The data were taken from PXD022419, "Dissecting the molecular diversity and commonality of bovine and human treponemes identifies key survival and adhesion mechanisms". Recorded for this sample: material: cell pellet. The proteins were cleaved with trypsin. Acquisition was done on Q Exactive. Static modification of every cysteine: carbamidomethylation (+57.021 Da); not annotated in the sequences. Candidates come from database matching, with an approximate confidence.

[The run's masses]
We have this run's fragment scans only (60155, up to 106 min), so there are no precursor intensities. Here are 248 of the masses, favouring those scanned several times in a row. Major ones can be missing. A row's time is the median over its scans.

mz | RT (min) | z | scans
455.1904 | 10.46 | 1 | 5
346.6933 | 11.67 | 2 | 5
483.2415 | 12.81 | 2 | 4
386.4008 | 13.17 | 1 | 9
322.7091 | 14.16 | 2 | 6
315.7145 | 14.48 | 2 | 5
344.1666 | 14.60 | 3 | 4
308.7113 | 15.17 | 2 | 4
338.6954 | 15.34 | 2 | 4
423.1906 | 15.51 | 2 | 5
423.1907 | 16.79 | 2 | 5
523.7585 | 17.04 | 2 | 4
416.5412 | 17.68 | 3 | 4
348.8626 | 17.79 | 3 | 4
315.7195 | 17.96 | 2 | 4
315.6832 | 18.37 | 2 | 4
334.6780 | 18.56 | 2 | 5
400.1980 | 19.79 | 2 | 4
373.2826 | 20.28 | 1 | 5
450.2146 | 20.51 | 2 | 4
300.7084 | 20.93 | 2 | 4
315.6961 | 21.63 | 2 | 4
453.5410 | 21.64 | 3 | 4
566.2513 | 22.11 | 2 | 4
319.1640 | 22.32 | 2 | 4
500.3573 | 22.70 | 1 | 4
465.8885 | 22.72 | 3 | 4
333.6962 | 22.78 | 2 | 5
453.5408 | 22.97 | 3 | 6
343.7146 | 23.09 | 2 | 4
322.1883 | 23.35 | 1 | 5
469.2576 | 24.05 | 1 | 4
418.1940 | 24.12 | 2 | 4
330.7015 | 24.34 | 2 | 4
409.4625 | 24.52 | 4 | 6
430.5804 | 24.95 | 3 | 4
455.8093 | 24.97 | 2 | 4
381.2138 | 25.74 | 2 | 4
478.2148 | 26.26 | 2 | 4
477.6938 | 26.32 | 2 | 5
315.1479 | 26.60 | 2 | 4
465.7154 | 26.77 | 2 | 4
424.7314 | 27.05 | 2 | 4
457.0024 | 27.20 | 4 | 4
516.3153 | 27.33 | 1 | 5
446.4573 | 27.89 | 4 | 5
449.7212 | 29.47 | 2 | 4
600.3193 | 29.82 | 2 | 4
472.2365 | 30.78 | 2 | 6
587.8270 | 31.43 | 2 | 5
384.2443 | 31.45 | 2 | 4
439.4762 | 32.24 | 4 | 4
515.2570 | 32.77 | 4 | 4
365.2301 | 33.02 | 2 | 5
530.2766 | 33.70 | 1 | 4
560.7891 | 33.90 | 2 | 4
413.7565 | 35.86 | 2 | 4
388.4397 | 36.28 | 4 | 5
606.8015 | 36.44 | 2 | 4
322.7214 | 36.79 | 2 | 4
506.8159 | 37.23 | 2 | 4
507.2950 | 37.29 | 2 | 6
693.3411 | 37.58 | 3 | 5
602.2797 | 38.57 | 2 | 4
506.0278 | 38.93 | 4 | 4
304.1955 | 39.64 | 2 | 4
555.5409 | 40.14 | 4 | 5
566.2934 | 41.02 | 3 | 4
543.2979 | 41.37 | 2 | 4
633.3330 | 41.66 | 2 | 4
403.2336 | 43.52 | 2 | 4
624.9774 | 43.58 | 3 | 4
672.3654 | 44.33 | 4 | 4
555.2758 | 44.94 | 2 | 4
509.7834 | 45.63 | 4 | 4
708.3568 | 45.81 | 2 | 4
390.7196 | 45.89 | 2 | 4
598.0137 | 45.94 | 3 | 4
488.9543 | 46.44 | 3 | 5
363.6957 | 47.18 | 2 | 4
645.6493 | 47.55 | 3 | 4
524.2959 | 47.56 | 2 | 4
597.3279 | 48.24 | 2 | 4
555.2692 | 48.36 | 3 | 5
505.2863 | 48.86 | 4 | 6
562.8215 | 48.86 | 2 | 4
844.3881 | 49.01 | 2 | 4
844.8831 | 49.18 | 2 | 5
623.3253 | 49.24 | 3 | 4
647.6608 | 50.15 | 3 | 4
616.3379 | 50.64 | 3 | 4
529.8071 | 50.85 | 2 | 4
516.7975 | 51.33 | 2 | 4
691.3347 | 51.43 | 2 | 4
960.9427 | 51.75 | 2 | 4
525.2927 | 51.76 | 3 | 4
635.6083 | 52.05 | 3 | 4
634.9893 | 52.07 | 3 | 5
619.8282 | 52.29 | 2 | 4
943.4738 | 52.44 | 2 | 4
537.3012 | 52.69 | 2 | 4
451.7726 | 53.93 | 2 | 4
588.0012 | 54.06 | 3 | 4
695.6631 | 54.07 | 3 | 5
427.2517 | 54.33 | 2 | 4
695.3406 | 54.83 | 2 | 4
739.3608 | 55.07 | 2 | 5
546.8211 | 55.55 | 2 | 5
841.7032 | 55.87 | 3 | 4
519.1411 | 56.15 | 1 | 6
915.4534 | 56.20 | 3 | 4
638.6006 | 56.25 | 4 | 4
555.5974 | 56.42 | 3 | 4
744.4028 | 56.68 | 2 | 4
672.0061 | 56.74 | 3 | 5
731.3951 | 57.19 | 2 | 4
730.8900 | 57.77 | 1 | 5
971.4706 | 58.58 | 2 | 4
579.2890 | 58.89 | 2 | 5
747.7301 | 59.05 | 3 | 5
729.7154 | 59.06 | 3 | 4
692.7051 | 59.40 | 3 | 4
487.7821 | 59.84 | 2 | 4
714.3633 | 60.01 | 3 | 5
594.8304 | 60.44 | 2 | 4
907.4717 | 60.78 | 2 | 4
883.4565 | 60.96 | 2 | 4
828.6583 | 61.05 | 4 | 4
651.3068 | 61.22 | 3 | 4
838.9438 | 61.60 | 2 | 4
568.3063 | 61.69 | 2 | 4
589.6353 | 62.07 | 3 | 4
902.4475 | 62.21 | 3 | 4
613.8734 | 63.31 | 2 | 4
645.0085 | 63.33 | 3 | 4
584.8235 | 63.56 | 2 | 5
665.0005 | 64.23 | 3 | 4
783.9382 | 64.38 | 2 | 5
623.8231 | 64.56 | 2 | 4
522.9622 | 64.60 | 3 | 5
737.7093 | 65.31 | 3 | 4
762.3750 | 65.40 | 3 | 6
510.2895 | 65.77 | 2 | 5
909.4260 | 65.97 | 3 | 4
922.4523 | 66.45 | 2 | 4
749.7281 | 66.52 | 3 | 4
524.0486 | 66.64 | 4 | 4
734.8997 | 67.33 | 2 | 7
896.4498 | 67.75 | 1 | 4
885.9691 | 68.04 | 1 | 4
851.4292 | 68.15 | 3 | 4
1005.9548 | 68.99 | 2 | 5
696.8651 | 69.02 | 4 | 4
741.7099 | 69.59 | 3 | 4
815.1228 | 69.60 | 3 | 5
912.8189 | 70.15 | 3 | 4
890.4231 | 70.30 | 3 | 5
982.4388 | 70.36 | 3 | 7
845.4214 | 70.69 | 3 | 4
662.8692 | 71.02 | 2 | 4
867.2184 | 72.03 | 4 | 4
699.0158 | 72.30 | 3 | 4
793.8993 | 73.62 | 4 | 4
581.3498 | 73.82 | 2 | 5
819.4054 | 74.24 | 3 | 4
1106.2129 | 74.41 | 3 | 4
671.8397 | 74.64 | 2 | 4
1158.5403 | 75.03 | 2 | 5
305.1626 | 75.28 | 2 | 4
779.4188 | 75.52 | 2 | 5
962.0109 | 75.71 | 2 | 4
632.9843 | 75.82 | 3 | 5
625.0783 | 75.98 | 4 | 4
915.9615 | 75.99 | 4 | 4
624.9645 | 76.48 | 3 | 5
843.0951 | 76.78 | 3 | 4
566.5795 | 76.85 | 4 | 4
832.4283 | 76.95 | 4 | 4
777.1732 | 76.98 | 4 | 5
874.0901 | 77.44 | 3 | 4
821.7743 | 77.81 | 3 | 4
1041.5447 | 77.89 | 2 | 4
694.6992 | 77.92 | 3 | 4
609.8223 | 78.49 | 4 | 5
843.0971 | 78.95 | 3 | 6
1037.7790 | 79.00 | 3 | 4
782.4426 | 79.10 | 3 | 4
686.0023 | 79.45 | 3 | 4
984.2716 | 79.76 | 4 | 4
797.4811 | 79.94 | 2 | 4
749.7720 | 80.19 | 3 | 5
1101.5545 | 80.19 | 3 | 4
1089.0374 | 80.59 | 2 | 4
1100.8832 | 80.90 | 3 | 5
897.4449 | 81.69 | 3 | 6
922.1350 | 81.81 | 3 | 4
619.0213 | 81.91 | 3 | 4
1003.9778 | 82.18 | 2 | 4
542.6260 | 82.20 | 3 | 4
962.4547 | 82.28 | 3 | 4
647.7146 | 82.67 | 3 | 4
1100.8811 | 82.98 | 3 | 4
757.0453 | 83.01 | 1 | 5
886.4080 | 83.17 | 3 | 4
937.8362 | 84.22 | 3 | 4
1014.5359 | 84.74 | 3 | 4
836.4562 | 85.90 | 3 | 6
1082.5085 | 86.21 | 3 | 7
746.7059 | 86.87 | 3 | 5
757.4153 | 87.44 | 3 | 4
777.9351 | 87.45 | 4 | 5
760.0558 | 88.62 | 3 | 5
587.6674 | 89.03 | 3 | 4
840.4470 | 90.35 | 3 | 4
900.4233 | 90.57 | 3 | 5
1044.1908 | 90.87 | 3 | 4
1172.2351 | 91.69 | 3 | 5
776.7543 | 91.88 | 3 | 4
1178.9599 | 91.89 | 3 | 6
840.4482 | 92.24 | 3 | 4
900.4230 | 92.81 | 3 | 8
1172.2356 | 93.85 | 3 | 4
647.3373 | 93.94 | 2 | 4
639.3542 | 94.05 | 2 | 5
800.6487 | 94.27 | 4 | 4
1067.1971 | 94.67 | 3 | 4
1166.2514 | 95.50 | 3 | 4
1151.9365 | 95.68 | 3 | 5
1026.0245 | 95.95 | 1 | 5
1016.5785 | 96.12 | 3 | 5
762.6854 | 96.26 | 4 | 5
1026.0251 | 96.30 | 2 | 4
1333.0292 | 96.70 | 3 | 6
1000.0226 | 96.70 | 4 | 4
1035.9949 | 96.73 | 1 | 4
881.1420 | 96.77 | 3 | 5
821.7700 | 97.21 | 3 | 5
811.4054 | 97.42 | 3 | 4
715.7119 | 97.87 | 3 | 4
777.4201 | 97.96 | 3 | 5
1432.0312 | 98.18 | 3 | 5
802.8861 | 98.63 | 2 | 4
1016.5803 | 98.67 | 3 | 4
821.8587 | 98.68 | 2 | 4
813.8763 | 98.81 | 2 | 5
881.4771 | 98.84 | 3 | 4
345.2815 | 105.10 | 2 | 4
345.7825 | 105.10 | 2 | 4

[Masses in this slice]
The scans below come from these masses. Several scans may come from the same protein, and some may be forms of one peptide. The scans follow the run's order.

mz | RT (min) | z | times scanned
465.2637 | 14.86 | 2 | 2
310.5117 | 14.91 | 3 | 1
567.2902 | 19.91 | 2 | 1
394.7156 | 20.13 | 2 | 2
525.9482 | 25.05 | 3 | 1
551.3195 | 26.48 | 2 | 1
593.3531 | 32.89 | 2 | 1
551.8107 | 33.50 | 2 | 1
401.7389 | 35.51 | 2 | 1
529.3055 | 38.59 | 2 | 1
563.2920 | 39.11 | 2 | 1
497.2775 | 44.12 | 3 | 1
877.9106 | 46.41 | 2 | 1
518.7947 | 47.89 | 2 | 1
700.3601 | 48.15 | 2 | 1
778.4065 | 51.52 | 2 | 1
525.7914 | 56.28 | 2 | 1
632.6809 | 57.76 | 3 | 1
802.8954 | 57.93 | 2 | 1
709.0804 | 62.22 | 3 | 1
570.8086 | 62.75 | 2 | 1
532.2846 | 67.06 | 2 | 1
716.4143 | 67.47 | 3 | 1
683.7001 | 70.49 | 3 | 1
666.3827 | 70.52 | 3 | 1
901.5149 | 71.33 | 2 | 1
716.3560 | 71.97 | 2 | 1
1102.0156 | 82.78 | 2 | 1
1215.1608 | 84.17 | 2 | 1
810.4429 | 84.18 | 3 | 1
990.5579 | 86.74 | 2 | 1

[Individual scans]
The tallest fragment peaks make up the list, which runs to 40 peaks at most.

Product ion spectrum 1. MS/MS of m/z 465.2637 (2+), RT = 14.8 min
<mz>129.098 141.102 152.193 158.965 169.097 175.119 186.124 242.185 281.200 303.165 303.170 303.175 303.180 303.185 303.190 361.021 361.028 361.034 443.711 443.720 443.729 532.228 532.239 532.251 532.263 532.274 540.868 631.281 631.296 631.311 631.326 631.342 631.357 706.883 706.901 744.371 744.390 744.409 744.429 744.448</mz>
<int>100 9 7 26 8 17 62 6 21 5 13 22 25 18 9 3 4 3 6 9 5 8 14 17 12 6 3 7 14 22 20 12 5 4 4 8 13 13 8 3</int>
Best hit: GKLVGGDQR
Conf.: near certain
From: Do family serine endopeptidase (FUT82_02860, A0A0B7GXS8, Treponema phagedenis)
Peak labels: 169.10 b2-17, 175.12 y1, 186.12 b2, 281.20 b3-18, 303.18 y2, 532.25 y5, 631.31 y6, 744.41 y7

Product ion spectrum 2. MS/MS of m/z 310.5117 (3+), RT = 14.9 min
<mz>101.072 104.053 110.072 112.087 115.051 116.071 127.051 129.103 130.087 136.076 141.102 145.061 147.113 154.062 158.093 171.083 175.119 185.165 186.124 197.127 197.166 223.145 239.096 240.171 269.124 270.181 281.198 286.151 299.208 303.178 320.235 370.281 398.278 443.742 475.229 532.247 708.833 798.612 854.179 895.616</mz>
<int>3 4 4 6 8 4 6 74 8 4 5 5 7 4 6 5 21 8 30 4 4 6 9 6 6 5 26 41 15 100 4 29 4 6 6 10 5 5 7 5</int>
Same neutral mass as scan 1, in a different charge state and at about the same time. The peaks in common include scan 1's b2, y1, y2 and y5.
Best hit: GKLVGGDQR
Conf.: near certain
From: Do family serine endopeptidase (FUT82_02860, A0A0B7GXS8, Treponema phagedenis)
Peak labels: 101.07 imm(Q), 112.09 imm(R-17), 115.05 int. GG, 141.10 b3-18^2, 158.09 y1-17, 175.12 y1, 186.12 b2, 270.18 int. LVG, 281.20 b3-18, 286.15 y2-17, 299.21 b3, 303.18 y2, 370.28 a4, 398.28 b4, 475.23 y4, 532.25 y5

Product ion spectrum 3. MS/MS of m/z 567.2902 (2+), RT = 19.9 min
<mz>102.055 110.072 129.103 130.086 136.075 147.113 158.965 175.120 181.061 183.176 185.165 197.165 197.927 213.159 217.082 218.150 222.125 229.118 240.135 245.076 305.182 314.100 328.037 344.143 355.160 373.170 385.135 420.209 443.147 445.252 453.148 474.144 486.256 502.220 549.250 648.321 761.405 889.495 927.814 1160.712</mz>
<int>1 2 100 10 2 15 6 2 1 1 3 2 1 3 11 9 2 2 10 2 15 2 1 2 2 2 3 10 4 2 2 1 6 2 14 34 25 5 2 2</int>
Best hit: DEKIVEDSAK
Conf.: near certain
From: Do family serine endopeptidase (FUT82_02860, A0A0B7GXS8, Treponema phagedenis)
Peak labels: 102.06 imm(E), 129.10 y1-18, 130.09 y1-17, 147.11 y1, 185.17 int. IV-28, 213.16 int. IV, 217.08 a2, 218.15 y2, 229.12 int. VE, 245.08 b2, 305.18 y3, 344.14 int. VED, 355.16 b3-18, 373.17 b3, 420.21 y4, 445.25 y8^2, 486.26 b4, 549.25 y5, 648.32 y6, 761.41 y7, 889.50 y8

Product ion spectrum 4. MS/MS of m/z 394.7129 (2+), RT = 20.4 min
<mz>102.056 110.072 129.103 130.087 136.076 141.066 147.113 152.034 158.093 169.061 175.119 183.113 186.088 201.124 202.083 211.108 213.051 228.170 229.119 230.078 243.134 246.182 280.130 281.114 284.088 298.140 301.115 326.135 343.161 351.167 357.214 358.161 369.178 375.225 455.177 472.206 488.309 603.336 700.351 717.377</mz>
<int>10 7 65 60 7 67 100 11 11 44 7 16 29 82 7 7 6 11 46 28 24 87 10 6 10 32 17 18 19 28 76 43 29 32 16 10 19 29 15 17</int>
Best hit: ANDIEVK
Conf.: near certain
From: Do family serine endopeptidase (FUT82_02860, A0A0B7GXS8, Treponema phagedenis)
Peak labels: 102.06 imm(E), 129.10 y1-18, 130.09 y1-17, 147.11 y1, 158.09 a2, 169.06 b2-17, 186.09 b2, 201.12 int. DI-28, 202.08 int. ND-28, 228.17 y2-18, 229.12 int. DI, 230.08 int. ND, 243.13 int. IE, 246.18 y2, 284.09 b3-17, 301.12 b3, 343.16 int. NDI, 357.21 y3-18, 358.16 int. DIE, 375.23 y3, 472.21 int. NDIE, 488.31 y4, 603.34 y5, 700.35 y6-17, 717.38 y6

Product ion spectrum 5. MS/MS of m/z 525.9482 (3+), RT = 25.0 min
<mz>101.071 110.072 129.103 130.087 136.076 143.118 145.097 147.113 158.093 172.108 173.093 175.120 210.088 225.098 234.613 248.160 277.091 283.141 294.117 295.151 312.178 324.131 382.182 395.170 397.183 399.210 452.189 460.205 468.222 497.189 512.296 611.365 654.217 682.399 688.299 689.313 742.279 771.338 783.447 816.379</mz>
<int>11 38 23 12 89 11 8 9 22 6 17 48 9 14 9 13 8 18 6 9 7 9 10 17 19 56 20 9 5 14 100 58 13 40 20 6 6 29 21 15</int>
Best hit: NAHHVQEVQTALTK
Conf.: very likely
From: ABC transporter ATP-binding protein (FUT82_03875, A0AAE6IS13, Treponema phagedenis)
Peak labels: 101.07 imm(Q), 110.07 imm(H), 129.10 y1-18, 130.09 y1-17, 147.11 y1, 158.09 a2, 248.16 y2, 295.15 a3, 460.21 b4, 816.38 b7

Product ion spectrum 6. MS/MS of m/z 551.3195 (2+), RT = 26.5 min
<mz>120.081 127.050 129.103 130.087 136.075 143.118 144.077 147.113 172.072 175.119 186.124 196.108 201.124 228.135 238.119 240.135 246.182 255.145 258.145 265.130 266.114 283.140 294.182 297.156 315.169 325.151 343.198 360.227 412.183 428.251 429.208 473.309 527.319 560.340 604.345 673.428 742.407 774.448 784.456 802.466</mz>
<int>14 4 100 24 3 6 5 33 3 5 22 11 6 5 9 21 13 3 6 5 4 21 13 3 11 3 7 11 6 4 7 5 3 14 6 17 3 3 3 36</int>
Best hit: NGKELSLNVK
Conf.: near certain
From: Do family serine endopeptidase (FUT82_02860, A0A0B7GXS8, Treponema phagedenis)
Peak labels: 129.10 y1-18, 130.09 y1-17, 144.08 a2, 147.11 y1, 172.07 b2, 186.12 int. GK, 201.12 int. LS, 228.14 int. LN, 240.14 int. KE-18, 246.18 y2, 258.15 int. KE, 283.14 b3-17, 315.17 b6^2, 343.20 y3-17, 360.23 y3, 412.18 b4-17, 428.25 int. GKEL, 429.21 b4, 473.31 y4, 560.34 y5, 673.43 y6, 742.41 b7, 784.46 y7-18, 802.47 y7

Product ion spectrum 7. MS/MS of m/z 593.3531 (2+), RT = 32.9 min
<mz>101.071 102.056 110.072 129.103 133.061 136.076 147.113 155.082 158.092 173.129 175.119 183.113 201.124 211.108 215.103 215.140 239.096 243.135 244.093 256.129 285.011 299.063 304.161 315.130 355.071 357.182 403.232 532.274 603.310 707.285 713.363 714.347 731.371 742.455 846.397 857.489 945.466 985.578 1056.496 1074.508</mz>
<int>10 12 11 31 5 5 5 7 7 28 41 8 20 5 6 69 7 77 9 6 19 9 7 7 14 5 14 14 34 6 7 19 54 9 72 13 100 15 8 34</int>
Best hit: TVKDINQLVR
Conf.: very likely
From: Do family serine endopeptidase (FUT82_02860, A0A0B7GXS8, Treponema phagedenis)
Peak labels: 101.07 imm(Q), 158.09 y1-17, 173.13 a2, 175.12 y1, 183.11 b2-18, 201.12 b2, 742.46 y6, 857.49 y7, 985.58 y8

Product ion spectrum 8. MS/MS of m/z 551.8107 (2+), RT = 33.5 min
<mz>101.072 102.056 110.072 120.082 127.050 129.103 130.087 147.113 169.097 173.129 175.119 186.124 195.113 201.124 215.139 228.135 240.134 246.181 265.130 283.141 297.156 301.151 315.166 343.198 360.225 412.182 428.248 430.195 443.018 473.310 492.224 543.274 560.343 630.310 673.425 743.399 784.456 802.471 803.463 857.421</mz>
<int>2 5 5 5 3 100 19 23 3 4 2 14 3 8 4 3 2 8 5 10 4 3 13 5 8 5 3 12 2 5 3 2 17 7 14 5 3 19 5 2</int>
Against scan 6, this peptide measures about 0.98 Da heavier. Shared peaks include scan 6's y1, y2, y3, y4, y5, y6 and y7. Shifted by that mass: scan 6's b4 to 430.20, b7 to 743.40.
Best hit: N(deam)GKELSLNVK
Conf.: near certain
From: Do family serine endopeptidase (FUT82_02860, A0A0B7GXS8, Treponema phagedenis)
Peak labels: 102.06 imm(E), 129.10 y1-18, 130.09 y1-17, 147.11 y1, 173.13 int. LS-28, 186.12 int. GK, 201.12 int. LS, 228.14 int. LN, 246.18 y2, 283.14 b3-18, 297.16 int. GKE-18, 301.15 b3, 315.17 int. GKE, 343.20 y3-17, 360.23 y3, 412.18 b4-18, 428.25 int. GKEL, 430.20 b4, 473.31 y4, 543.27 b5, 560.34 y5, 630.31 b6, 673.43 y6, 743.40 b7, 784.46 y7-18, 802.47 y7

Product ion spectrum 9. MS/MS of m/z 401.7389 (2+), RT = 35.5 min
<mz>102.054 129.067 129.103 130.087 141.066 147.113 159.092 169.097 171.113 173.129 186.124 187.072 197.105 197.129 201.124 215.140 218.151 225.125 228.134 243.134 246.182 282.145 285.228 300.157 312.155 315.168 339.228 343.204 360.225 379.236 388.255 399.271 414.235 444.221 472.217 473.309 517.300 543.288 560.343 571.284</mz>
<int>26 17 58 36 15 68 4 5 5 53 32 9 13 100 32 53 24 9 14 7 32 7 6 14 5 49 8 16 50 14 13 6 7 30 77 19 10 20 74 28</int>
Relative to scan 6, this peptide measures about 299.16 Da lighter. Recurring here: scan 6's y1, y2, y3, y4 and y5.
Best hit: ELSLNVK
Conf.: very likely
From: Do family serine endopeptidase (FUT82_02860, A0A0B7GXS8, Treponema phagedenis)
Peak labels: 102.05 a1, 129.10 y1-18, 130.09 y1-17, 147.11 y1, 215.14 a2, 225.13 b2-18, 243.13 b2, 246.18 y2, 312.16 b3-18, 315.17 int. SLN, 360.23 y3, 414.24 int. SLNV, 473.31 y4, 560.34 y5
Looks chimeric with: GREEVLEGLAK/3 at m/z 400.89, with 218.15 y2, 388.26 y4, 472.22 b4, 517.30 y5, 571.28 b5

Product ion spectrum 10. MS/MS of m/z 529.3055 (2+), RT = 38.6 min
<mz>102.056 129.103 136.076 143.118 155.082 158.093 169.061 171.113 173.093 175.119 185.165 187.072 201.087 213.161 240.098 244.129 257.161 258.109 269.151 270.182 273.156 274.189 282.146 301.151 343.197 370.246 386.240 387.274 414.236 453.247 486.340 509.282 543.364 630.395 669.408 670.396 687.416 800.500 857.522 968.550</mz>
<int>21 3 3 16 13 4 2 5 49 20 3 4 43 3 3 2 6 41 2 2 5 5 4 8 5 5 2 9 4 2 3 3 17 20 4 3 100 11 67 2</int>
Best hit: AEGLGSGVIVR
Conf.: near certain
From: Do family serine endopeptidase (FUT82_02860, A0A0B7GXS8, Treponema phagedenis)
Peak labels: 102.06 imm(E), 143.12 int. GL-28, 158.09 y1-17, 169.06 int. EG-18, 171.11 int. GL, 173.09 a2, 175.12 y1, 185.17 int. VI-28, 187.07 int. EG, 201.09 b2, 213.16 int. VI, 240.10 b3-18, 244.13 int. SGV, 257.16 y2-17, 258.11 b3, 270.18 int. GVI, 274.19 y2, 301.15 int. GSGV, 370.25 y3-17, 387.27 y3, 486.34 y4, 543.36 y5, 630.40 y6, 669.41 y7-18, 670.40 y7-17, 687.42 y7, 800.50 y8, 857.52 y9, 968.55 y10-18

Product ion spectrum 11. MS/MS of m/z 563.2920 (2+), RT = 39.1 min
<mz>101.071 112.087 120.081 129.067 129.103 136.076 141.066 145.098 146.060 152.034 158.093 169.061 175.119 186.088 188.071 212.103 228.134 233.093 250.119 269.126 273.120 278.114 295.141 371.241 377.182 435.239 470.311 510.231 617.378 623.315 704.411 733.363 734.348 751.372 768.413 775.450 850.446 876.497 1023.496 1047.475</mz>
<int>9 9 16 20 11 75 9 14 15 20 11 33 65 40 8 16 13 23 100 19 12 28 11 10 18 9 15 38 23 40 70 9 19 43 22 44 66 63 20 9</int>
Best hit: GQTASFVLM(ox)R
Conf.: very likely
From: Do family serine endopeptidase (FUT82_02860, A0A0B7GXS8, Treponema phagedenis)
Peak labels: 101.07 imm(Q), 112.09 imm(R-17), 120.08 imm(F), 158.09 a2, 169.06 b2-17, 175.12 y1, 186.09 b2, 269.13 b3-18, 371.24 y3-64, 435.24 y3, 470.31 y4-64, 617.38 y5-64, 704.41 y6-64, 751.37 y6-17, 768.41 y6, 775.45 y7-64, 876.50 y8-64
Looks chimeric with: NYVQLGYDR/2 at m/z 564.28, with 278.11 b2, 377.18 b3, 510.23 y4, 623.32 y5, 850.45 y7

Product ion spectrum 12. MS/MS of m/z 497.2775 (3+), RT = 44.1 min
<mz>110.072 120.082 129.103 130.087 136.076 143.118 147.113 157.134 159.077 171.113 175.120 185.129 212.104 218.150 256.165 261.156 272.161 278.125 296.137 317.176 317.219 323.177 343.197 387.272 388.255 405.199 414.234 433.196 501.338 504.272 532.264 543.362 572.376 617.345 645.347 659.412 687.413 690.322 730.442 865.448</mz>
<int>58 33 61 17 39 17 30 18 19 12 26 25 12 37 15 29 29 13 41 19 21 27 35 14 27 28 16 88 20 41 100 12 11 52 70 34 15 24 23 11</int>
Compared with scan 10, the neutral mass is about 432.21 Da heavier. The peaks in common include that scan's y1, y3, y5 and y7. Shifted by that mass: that scan's b3 to 690.32 (b6 here).
Best hit: EFRAEGLGSGVIVR
Conf.: very likely
From: Do family serine endopeptidase (FUT82_02860, A0A0B7GXS8, Treponema phagedenis)
Peak labels: 120.08 imm(F), 175.12 y1, 387.27 y3, 543.36 y5, 687.41 y7, 690.32 b6
Looks chimeric with: SAHHVLLASALAVAK/3 at m/z 496.63, with 147.11 y1, 159.08 b2, 218.15 y2, 296.14 b3, 317.22 y3, 388.26 y4, 433.20 b4, 501.34 y5, 532.26 b5, 572.38 y6, 645.35 b6, 659.41 y7, 730.44 y8

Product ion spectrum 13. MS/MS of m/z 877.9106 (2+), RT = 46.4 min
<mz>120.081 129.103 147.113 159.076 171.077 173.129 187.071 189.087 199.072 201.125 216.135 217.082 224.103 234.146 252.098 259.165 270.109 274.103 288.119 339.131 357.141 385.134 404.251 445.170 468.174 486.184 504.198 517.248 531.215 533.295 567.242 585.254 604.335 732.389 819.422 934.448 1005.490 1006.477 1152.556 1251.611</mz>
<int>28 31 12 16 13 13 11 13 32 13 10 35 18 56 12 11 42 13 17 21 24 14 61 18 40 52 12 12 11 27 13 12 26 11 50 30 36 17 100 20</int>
Best hit: ESADTVFADSGAAEGISK
Conf.: near certain
From: Do family serine endopeptidase (FUT82_02860, A0A0B7GXS8, Treponema phagedenis)
Peak labels: 120.08 imm(F), 129.10 y1-18, 147.11 y1, 159.08 int. SA, 173.13 int. TV-28, 187.07 int. AD, 189.09 a2, 199.07 b2-18, 201.13 int. TV, 216.14 y2-18, 217.08 b2, 234.15 y2, 270.11 b3-18, 274.10 int. SAD, 288.12 b3, 385.13 b4-18, 404.25 y4, 486.18 b5-18, 504.20 b5, 533.30 y5, 585.25 b6-18, 604.34 y6, 732.39 y8, 819.42 y9, 934.45 y10, 1005.49 y11, 1152.56 y12, 1251.61 y13

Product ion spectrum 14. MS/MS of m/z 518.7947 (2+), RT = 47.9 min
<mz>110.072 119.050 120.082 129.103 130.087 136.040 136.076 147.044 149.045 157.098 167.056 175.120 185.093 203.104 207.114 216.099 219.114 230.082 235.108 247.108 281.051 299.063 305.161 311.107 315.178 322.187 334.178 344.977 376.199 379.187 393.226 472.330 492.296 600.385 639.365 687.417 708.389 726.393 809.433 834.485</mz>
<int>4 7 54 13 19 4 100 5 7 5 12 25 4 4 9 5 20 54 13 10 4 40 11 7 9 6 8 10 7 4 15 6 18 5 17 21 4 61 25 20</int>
Best hit: TTFSQLIAR
Conf.: near certain
From: ABC transporter ATP-binding protein (FUT82_03875, A0AAE6IS13, Treponema phagedenis)
Peak labels: 120.08 imm(F), 175.12 y1, 185.09 b2-18, 203.10 b2, 472.33 y4, 600.39 y5, 687.42 y6, 834.49 y7
Looks chimeric with: YM(ox)SFVAFR/2 at m/z 518.75, with 311.11 b2, 322.19 y2, 393.23 y3, 492.30 y4, 639.37 y5, 726.39 y6

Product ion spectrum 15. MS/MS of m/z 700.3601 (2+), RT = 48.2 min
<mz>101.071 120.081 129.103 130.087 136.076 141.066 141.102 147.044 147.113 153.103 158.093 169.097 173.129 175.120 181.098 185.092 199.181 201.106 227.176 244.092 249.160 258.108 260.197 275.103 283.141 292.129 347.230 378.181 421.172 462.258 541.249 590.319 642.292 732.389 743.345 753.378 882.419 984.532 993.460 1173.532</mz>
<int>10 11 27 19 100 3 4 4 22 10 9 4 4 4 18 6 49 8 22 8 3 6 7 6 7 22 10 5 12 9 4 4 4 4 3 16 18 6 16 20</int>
Best hit: LLYQEYQDSLK
Conf.: near certain
From: DNA 3'-5' helicase (pcrA, A0A0B7GY07, Treponema phagedenis)
Peak labels: 101.07 imm(Q), 129.10 y1-18, 130.09 y1-17, 136.08 imm(Y), 147.11 y1, 199.18 a2, 227.18 b2, 244.09 int. QD, 258.11 int. QE, 260.20 y2, 292.13 int. YQ, 347.23 y3, 421.17 int. YQE, 462.26 y4, 590.32 y5, 753.38 y6, 882.42 y7, 993.46 y8-17, 1173.53 y9

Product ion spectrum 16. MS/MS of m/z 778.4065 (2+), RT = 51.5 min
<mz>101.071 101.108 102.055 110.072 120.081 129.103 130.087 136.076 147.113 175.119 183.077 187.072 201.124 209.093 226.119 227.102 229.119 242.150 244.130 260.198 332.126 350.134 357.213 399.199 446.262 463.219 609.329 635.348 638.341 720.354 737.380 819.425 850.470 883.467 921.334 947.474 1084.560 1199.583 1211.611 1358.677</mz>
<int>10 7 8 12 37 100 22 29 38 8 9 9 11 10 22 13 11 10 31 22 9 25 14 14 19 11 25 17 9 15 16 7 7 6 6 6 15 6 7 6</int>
Best hit: KDIDSFIQYGEIK
Conf.: near certain
From: Do family serine endopeptidase (FUT82_02860, A0A0B7GXS8, Treponema phagedenis)
Peak labels: 101.07 imm(Q), 101.11 a1, 102.06 imm(E), 120.08 imm(F), 129.10 y1-18, 130.09 y1-17, 136.08 imm(Y), 147.11 y1, 187.07 int. GE, 201.12 int. DI-28, 226.12 b2-18, 227.10 b2-17, 229.12 int. DI, 242.15 int. IQ, 244.13 b2, 260.20 y2, 332.13 int. DSF-18, 350.13 int. DSF, 357.21 b3, 446.26 y4, 463.22 int. IDSF, 609.33 y5, 720.35 y6-17, 737.38 y6, 819.43 b7, 850.47 y7, 947.47 b8, 1084.56 y9, 1199.58 y10

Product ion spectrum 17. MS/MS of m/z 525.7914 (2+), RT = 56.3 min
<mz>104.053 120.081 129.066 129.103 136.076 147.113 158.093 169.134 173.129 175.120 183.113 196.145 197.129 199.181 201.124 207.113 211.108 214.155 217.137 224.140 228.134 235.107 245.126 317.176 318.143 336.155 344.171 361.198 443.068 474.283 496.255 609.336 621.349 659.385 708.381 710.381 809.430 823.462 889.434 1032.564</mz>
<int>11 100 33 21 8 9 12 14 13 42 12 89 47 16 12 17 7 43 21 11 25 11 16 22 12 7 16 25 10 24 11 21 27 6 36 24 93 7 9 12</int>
Best hit: QITSFIWR
Conf.: near certain
From: Transglutaminase-like domain-containing protein (FUT82_09630, A0AAE6IUL7, Treponema phagedenis)
Peak labels: 120.08 imm(F), 158.09 y1-17, 175.12 y1, 207.11 int. SF-28, 214.16 a2, 224.14 b2-18, 235.11 int. SF, 318.14 int. TSF-18, 336.16 int. TSF, 344.17 y2-17, 361.20 y2, 474.28 y3, 621.35 y4, 708.38 y5, 809.43 y6

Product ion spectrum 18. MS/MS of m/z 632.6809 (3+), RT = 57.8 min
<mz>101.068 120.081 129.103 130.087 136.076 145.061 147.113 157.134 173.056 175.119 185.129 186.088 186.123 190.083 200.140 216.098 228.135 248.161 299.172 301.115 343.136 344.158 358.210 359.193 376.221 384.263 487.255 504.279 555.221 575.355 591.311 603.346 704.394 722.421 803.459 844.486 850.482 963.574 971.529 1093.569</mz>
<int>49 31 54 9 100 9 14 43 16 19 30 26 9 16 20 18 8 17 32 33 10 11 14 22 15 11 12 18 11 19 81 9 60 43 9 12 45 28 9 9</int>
Best hit: IANIKEFYNVISQQTK
Conf.: near certain
From: Do family serine endopeptidase (FUT82_02860, A0A0B7GXS8, Treponema phagedenis)
Peak labels: 120.08 imm(F), 129.10 y1-18, 130.09 y1-17, 136.08 imm(Y), 147.11 y1, 157.13 a2, 185.13 b2, 186.09 int. AN, 200.14 int. NI-28, 216.10 int. SQ, 228.14 int. NI, 248.16 y2, 299.17 b3, 344.16 int. SQQ, 358.21 y3-18, 359.19 y3-17, 376.22 y3, 487.26 y4-17, 504.28 y4, 591.31 y5, 704.39 y6, 803.46 y7, 1093.57 b9
Looks chimeric with: DGQLQFTLSVR/2 at m/z 632.34, with 173.06 b2, 175.12 y1, 301.12 b3, 575.36 y5, 722.42 y6, 850.48 y7

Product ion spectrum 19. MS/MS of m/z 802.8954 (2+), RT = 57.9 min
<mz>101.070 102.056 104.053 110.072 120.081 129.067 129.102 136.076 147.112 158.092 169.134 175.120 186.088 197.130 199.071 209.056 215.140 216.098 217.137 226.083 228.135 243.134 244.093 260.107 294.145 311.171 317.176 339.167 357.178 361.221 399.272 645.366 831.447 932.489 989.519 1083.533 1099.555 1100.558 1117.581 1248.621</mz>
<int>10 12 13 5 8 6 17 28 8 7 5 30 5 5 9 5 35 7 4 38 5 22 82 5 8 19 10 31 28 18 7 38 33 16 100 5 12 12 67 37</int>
Best hit: ENLMQGTWGNISVR
Conf.: near certain
From: Putative L-ribulose-5-phosphate 4-epimerase (TPHV1_80108, A0A0B7H281, Treponema phagedenis)
Peak labels: 101.07 imm(Q), 102.06 a1, 104.05 imm(M), 158.09 y1-17, 175.12 y1, 186.09 int. QG, 216.10 a2, 226.08 b2-18, 228.14 int. NL, 244.09 b2, 260.11 int. MQ, 339.17 b3-18, 357.18 b3, 361.22 y3, 645.37 y6, 831.45 y7, 932.49 y8, 989.52 y9, 1099.56 y10-18, 1100.56 y10-17, 1117.58 y10, 1248.62 y11

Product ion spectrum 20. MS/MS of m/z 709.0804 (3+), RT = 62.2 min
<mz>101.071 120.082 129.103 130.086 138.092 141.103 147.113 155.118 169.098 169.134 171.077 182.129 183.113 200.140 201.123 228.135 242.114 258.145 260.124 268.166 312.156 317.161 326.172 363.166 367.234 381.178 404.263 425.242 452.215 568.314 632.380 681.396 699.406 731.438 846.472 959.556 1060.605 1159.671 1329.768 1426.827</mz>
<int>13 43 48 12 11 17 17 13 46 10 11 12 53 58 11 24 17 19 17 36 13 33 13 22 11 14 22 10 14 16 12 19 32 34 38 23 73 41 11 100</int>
Best hit: QVTSAVLPAVVTLDVVETRK
Conf.: near certain
From: Do family serine endopeptidase (FUT82_02860, A0A0B7GXS8, Treponema phagedenis)
Peak labels: 101.07 a1, 129.10 y1-18, 130.09 y1-17, 141.10 int. PA-28, 147.11 y1, 169.10 int. PA, 183.11 int. VT-18, 200.14 a2, 201.12 int. VT, 228.14 b2, 242.11 int. TSA-18, 258.15 int. SAV, 260.12 int. TSA, 268.17 int. PAV, 312.16 b3-17, 367.23 int. PAVV, 404.26 y3, 568.31 b6-18, 632.38 y5, 681.40 b7-18, 699.41 b7, 731.44 y6, 846.47 y7, 959.56 y8, 1060.61 y9, 1159.67 y10, 1329.77 y12, 1426.83 y13

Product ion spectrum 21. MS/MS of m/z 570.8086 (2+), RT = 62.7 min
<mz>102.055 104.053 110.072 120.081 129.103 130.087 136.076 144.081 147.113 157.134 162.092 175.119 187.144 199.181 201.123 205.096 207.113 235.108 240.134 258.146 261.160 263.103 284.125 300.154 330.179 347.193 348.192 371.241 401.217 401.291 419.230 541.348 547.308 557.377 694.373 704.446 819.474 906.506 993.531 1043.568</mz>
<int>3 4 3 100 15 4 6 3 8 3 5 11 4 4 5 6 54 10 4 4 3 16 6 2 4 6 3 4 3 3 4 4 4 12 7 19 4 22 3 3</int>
Best hit: SFSDFGVLIR
Conf.: near certain
From: DNA 3'-5' helicase (pcrA, A0A0B7GY07, Treponema phagedenis)
Peak labels: 120.08 imm(F), 175.12 y1, 205.10 int. FG, 207.11 a2, 235.11 b2, 263.10 int. DF, 401.29 y3, 557.38 y5, 704.45 y6, 819.47 y7, 906.51 y8

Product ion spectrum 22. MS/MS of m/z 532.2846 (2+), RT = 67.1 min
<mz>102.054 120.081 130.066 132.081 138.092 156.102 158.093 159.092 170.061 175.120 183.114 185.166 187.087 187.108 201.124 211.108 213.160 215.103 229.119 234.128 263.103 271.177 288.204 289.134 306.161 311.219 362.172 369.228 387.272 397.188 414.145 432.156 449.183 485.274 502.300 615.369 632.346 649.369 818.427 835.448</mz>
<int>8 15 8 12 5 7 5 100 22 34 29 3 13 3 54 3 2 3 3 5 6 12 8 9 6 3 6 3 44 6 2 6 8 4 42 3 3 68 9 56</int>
Best hit: EVWFDVLR
Conf.: near certain
From: Do family serine endopeptidase (FUT82_02860, A0A0B7GXS8, Treponema phagedenis)
Peak labels: 102.05 a1, 120.08 imm(F), 158.09 y1-17, 159.09 imm(W), 175.12 y1, 185.17 int. VL-28, 187.11 int. DV-28, 201.12 a2, 211.11 b2-18, 213.16 int. VL, 215.10 int. DV, 229.12 b2, 263.10 int. FD, 271.18 y2-17, 288.20 y2, 362.17 int. FDV, 387.27 y3, 397.19 b3-18, 449.18 int. WFD, 485.27 y4-17, 502.30 y4, 632.35 y5-17, 649.37 y5, 818.43 y6-17, 835.45 y6

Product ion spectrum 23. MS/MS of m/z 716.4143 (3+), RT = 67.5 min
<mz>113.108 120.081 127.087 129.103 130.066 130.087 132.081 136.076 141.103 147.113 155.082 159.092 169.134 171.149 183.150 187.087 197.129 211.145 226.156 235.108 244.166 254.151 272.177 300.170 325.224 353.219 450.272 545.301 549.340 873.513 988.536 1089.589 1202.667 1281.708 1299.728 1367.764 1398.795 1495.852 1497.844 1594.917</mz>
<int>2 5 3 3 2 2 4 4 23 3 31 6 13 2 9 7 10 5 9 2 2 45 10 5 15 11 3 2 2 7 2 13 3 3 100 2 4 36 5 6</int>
Best hit: LWPGVVPVPITDSIREQLK
Conf.: near certain
From: Do family serine endopeptidase (FUT82_02860, A0A0B7GXS8, Treponema phagedenis)
Peak labels: 127.09 int. PG-28, 129.10 y1-18, 130.09 y1-17, 147.11 y1, 155.08 int. PG, 159.09 imm(W), 169.13 int. VP-28, 183.15 int. PI-28, 197.13 int. VP, 211.15 int. PI, 254.15 int. PGV, 272.18 a2, 300.17 b2, 353.22 int. PGVV, 450.27 int. PGVVP, 545.30 y9^2, 549.34 int. PGVVPV, 873.51 y7, 988.54 y8, 1089.59 y9, 1202.67 y10, 1281.71 y11-18, 1299.73 y11, 1398.80 y12, 1495.85 y13, 1594.92 y14

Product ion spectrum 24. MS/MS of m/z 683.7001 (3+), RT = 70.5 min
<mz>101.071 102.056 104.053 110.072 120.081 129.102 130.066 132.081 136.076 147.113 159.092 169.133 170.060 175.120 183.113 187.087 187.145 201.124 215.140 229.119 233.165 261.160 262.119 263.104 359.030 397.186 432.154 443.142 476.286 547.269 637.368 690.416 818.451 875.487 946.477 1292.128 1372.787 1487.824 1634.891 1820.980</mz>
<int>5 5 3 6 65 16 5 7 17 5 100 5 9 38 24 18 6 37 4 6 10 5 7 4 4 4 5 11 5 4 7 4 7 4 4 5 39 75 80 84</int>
Best hit: EVWFDVLREGQTLSTIR
Conf.: toss-up
Also possible: EVWFDVLREGQTLSTLR (toss-up)
From: Do family serine endopeptidase (FUT82_02860, A0A0B7GXS8, Treponema phagedenis)
Peak labels under the best match: 101.07 imm(Q), 102.06 a1, 120.08 imm(F), 159.09 imm(W), 175.12 y1, 187.15 int. TL-28, 201.12 a2, 215.14 int. TL, 229.12 b2, 263.10 int. FD, 397.19 b3-18, 476.29 y4, 637.37 y11^2, 690.42 y6, 1372.79 y12, 1487.82 y13, 1634.89 y14, 1820.98 y15

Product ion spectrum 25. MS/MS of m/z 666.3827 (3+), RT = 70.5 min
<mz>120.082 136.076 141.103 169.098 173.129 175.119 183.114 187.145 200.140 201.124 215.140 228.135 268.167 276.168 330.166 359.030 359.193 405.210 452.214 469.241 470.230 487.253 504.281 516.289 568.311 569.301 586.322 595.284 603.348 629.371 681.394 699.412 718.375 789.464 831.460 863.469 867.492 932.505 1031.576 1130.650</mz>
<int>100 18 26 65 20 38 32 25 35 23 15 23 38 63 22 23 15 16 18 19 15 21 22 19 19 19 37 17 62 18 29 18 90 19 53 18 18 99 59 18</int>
Against scan 20, this peptide measures about 128.09 Da lighter. Recurring here: scan 20's b2 and b7. Moved by the same mass: that scan's y3 to 276.17 (y2 here), y5 to 504.28 (y4 here), y6 to 603.35 (y5 here), y7 to 718.38 (y6 here), y8 to 831.46 (y7 here).
Best hit: QVTSAVLPAVVTLDVVETR
Conf.: near certain
From: Do family serine endopeptidase (FUT82_02860, A0A0B7GXS8, Treponema phagedenis)
Peak labels: 141.10 int. PA-28, 169.10 int. PA, 173.13 int. VT-28, 175.12 y1, 183.11 int. VT-18, 187.15 int. TL-28, 200.14 a2, 201.12 int. VT, 215.14 int. TL, 228.14 b2, 268.17 int. PAV, 276.17 y2, 330.17 int. TLD, 359.19 int. VTSA, 405.21 y3, 469.24 b5-18, 470.23 b5-17, 487.25 b5, 504.28 y4, 516.29 y9^2, 568.31 b6-18, 569.30 b6-17, 586.32 b6, 603.35 y5, 681.39 b7-18, 699.41 b7, 718.38 y6, 831.46 y7, 867.49 b9, 932.51 y8, 1031.58 y9, 1130.65 y10

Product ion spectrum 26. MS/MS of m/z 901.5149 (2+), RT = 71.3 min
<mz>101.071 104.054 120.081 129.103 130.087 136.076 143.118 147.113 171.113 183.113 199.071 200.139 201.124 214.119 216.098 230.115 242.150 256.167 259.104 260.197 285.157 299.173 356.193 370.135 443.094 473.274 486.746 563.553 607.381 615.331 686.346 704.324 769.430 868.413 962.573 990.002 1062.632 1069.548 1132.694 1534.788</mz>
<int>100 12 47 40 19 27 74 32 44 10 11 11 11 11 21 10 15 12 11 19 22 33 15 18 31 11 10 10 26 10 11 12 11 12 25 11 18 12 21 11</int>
Best hit: GLQSGNIAVNLQSIFIK
Conf.: very likely
From: Putative L-ribulose-5-phosphate 4-epimerase (TPHV1_80108, A0A0B7H281, Treponema phagedenis)
Peak labels: 101.07 imm(Q), 120.08 imm(F), 129.10 y1-18, 130.09 y1-17, 143.12 a2, 147.11 y1, 171.11 b2, 183.11 int. SI-18, 201.12 int. SI, 214.12 int. VN, 216.10 int. QS, 242.15 int. LQ, 259.10 int. SGN, 260.20 y2, 285.16 int. GNI, 299.17 b3, 356.19 int. NLQ, 473.27 y8-17^2, 607.38 y5, 962.57 y8

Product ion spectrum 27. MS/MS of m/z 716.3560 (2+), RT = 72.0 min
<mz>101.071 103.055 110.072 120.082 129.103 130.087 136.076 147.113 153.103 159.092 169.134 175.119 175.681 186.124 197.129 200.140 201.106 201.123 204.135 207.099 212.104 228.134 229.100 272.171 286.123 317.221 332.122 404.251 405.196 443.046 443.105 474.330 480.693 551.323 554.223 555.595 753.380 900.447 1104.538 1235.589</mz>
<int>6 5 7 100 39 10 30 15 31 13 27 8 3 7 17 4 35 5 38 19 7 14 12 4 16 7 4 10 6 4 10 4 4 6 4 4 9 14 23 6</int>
Best hit: VPMGFFSDFSLGK
Conf.: near certain
From: ABC transporter ATP-binding protein (FUT82_03875, A0AAE6IS13, Treponema phagedenis)
Peak labels: 120.08 imm(F), 129.10 y1-18, 130.09 y1-17, 147.11 y1, 169.13 a2, 186.12 y2-18, 197.13 b2, 201.11 int. PM-28, 201.12 int. SL, 204.14 y2, 229.10 int. PM, 286.12 int. PMG, 317.22 y3, 404.25 y4, 551.32 y5, 753.38 y7, 900.45 y8, 1104.54 y10, 1235.59 y11

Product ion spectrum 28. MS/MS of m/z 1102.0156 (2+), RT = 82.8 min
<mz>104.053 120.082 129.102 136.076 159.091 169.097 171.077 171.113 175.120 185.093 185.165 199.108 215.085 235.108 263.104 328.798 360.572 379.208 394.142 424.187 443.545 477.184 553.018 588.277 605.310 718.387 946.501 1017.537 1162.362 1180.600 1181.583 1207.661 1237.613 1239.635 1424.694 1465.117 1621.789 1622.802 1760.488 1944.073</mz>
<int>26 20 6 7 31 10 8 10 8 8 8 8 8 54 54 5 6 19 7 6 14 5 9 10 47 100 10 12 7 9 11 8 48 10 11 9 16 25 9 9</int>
Best hit: DFMTSPTWGYALDLPEGFR
Conf.: near certain
From: Transglutaminase-like domain-containing protein (FUT82_09630, A0AAE6IUL7, Treponema phagedenis)
Peak labels: 104.05 imm(M), 120.08 imm(F), 136.08 imm(Y), 159.09 imm(W), 171.11 int. PT-28, 175.12 y1, 185.09 int. SP, 199.11 int. PT, 235.11 a2, 263.10 b2, 379.21 y3, 394.14 b3, 477.18 b4-18, 588.28 y5-17, 605.31 y5, 718.39 y6, 946.50 y8, 1017.54 y9, 1180.60 y10, 1237.61 y11, 1621.79 y14, 1622.80 y14 isotope

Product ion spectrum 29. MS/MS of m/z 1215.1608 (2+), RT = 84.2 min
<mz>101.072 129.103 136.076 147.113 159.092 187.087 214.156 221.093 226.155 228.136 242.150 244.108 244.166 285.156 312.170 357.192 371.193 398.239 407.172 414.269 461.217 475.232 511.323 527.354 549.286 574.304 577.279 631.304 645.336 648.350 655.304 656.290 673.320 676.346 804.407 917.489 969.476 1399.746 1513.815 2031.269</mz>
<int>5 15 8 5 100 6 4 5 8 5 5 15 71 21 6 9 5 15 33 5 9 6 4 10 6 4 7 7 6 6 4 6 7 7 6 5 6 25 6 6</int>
Best hit: YGWLGVQLIGTDANTIAELGIPK
Conf.: near certain
From: Do family serine endopeptidase (FUT82_02860, A0A0B7GXS8, Treponema phagedenis)
Peak labels: 101.07 imm(Q), 129.10 y1-18, 136.08 imm(Y), 147.11 y1, 159.09 imm(W), 214.16 int. QL-28, 221.09 b2, 226.16 y2-18, 228.14 int. VQ, 242.15 int. QL, 244.11 int. GW, 244.17 y2, 285.16 int. GVQ, 357.19 int. GWL, 371.19 int. AELG, 398.24 int. LGVQ, 407.17 b3, 414.27 y4, 527.35 y5, 549.29 a5, 577.28 b5, 648.35 a6, 676.35 b6, 804.41 b7, 917.49 b8, 1399.75 y14

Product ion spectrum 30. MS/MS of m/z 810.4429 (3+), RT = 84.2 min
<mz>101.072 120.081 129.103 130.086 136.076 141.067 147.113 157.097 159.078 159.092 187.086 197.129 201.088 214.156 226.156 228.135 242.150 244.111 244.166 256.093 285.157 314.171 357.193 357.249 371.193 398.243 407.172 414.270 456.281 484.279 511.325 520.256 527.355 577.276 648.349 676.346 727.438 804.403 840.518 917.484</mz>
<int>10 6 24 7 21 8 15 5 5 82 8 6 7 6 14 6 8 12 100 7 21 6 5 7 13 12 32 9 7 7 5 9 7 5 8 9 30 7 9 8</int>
The same neutral mass as scan 29, in a different charge state and at about the same time. Shared peaks include that scan's b5, b6, b7, b8, y1, y2, y4 and y5.
Best hit: YGWLGVQLIGTDANTIAELGIPK
Conf.: near certain
From: Do family serine endopeptidase (FUT82_02860, A0A0B7GXS8, Treponema phagedenis)
Peak labels: 101.07 imm(Q), 129.10 y1-18, 130.09 y1-17, 136.08 imm(Y), 141.07 int. GT-18, 147.11 y1, 157.10 int. GV, 159.08 int. GT, 159.09 imm(W), 201.09 int. AE, 214.16 int. QL-28, 226.16 y2-18, 228.14 int. VQ, 242.15 int. QL, 244.17 y2, 285.16 int. GVQ, 314.17 int. IAE, 357.19 int. GWL, 357.25 y3, 371.19 int. AELG, 398.24 int. LGVQ, 407.17 b3, 414.27 y4, 520.26 b4, 527.36 y5, 577.28 b5, 648.35 a6, 676.35 b6, 727.44 y7, 804.40 b7, 840.52 y8, 917.48 b8

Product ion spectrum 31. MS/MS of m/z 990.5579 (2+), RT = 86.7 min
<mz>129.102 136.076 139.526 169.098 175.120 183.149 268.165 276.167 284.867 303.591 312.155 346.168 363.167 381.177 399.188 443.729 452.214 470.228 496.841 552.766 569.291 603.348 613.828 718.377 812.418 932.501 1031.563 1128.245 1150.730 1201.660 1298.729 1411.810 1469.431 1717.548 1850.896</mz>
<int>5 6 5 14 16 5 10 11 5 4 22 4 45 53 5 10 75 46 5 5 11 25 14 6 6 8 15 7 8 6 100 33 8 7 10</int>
Relative to scan 25, this peptide measures about 17.03 Da lighter. Recurring here: that scan's y1, y2, y5, y6, y8 and y9. Shifted by that mass: scan 25's b5 to 470.23, b6 to 569.29.
Best hit: (pyro)-QVTSAVLPAVVTLDVVETR
Conf.: near certain
From: Do family serine endopeptidase (FUT82_02860, A0A0B7GXS8, Treponema phagedenis)
Peak labels: 169.10 int. PA, 175.12 y1, 268.17 int. PAV, 276.17 y2, 312.16 b3, 381.18 b4-18, 399.19 b4, 452.21 b5-18, 470.23 b5, 569.29 b6, 603.35 y5, 718.38 y6, 932.50 y8, 1031.56 y9, 1201.66 y11, 1298.73 y12, 1411.81 y13

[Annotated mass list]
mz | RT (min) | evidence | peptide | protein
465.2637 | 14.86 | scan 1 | GKLVGGDQR | Do family serine endopeptidase (A0A0B7GXS8)
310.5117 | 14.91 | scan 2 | GKLVGGDQR | Do family serine endopeptidase (A0A0B7GXS8)
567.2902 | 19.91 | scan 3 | DEKIVEDSAK | Do family serine endopeptidase (A0A0B7GXS8)
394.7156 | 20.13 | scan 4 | ANDIEVK | Do family serine endopeptidase (A0A0B7GXS8)
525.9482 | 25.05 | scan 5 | NAHHVQEVQTALTK | ABC transporter ATP-binding protein (A0AAE6IS13)
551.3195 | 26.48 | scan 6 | NGKELSLNVK | Do family serine endopeptidase (A0A0B7GXS8)
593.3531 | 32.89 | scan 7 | TVKDINQLVR | Do family serine endopeptidase (A0A0B7GXS8)
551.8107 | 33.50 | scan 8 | N(deam)GKELSLNVK | Do family serine endopeptidase (A0A0B7GXS8)
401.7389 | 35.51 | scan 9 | ELSLNVK | Do family serine endopeptidase (A0A0B7GXS8)
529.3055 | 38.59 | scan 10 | AEGLGSGVIVR | Do family serine endopeptidase (A0A0B7GXS8)
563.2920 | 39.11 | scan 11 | GQTASFVLM(ox)R | Do family serine endopeptidase (A0A0B7GXS8)
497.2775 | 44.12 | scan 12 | EFRAEGLGSGVIVR | Do family serine endopeptidase (A0A0B7GXS8)
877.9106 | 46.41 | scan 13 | ESADTVFADSGAAEGISK | Do family serine endopeptidase (A0A0B7GXS8)
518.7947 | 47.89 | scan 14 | TTFSQLIAR | ABC transporter ATP-binding protein (A0AAE6IS13)
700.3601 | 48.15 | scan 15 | LLYQEYQDSLK | pcrA
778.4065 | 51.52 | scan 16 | KDIDSFIQYGEIK | Do family serine endopeptidase (A0A0B7GXS8)
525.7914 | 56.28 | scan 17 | QITSFIWR | Transglutaminase-like domain-containing protein (A0AAE6IUL7)
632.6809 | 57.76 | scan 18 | IANIKEFYNVISQQTK | Do family serine endopeptidase (A0A0B7GXS8)
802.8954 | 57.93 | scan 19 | ENLMQGTWGNISVR | Putative L-ribulose-5-phosphate 4-epimerase (A0A0B7H281)
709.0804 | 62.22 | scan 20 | QVTSAVLPAVVTLDVVETRK | Do family serine endopeptidase (A0A0B7GXS8)
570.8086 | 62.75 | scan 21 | SFSDFGVLIR | pcrA
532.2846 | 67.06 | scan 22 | EVWFDVLR | Do family serine endopeptidase (A0A0B7GXS8)
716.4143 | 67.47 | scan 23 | LWPGVVPVPITDSIREQLK | Do family serine endopeptidase (A0A0B7GXS8)
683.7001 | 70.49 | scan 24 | EVWFDVLREGQTLSTIR (I or L uncertain) | Do family serine endopeptidase (A0A0B7GXS8)
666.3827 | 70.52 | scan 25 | QVTSAVLPAVVTLDVVETR | Do family serine endopeptidase (A0A0B7GXS8)
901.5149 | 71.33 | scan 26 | GLQSGNIAVNLQSIFIK | Putative L-ribulose-5-phosphate 4-epimerase (A0A0B7H281)
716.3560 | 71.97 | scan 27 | VPMGFFSDFSLGK | ABC transporter ATP-binding protein (A0AAE6IS13)
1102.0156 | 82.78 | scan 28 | DFMTSPTWGYALDLPEGFR | Transglutaminase-like domain-containing protein (A0AAE6IUL7)
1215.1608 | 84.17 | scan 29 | YGWLGVQLIGTDANTIAELGIPK | Do family serine endopeptidase (A0A0B7GXS8)
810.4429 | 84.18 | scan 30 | YGWLGVQLIGTDANTIAELGIPK | Do family serine endopeptidase (A0A0B7GXS8)
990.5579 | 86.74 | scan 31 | (pyro)-QVTSAVLPAVVTLDVVETR | Do family serine endopeptidase (A0A0B7GXS8)

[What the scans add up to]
- Scans 1, 2, 3, 4, 6, 7, 8, 9, 10, 11, 12, 13, 16, 18, 20, 22, 23, 24, 25, 29, 30 and 31: 18 peptides of Do family serine endopeptidase (FUT82_02860, A0A0B7GXS8, Treponema phagedenis). These scans cover residues 34-51, 66-85, 117-130, 148-154, 163-171, 288-323, 357-366, 374-393, 398-426 and 464-496 of its 501 residues.
- Scans 5, 14 and 27: 3 peptides of ABC transporter ATP-binding protein (FUT82_03875, A0AAE6IS13, Treponema phagedenis). These scans cover residues 104-116, 185-198 and 373-381 of its 576 residues.
- Scans 15 and 21: 2 peptides of DNA 3'-5' helicase (pcrA, A0A0B7GY07, Treponema phagedenis). These scans cover residues 161-171 and 334-343 of its 664 residues.
- Scans 17 and 28: 2 peptides of Transglutaminase-like domain-containing protein (FUT82_09630, A0AAE6IUL7, Treponema phagedenis). These scans cover residues 27-45 and 95-102 of its 392 residues.
- Scans 19 and 26: 2 peptides of Putative L-ribulose-5-phosphate 4-epimerase (TPHV1_80108, A0A0B7H281, Treponema phagedenis). These scans cover residues 15-31 and 239-252 of its 412 residues.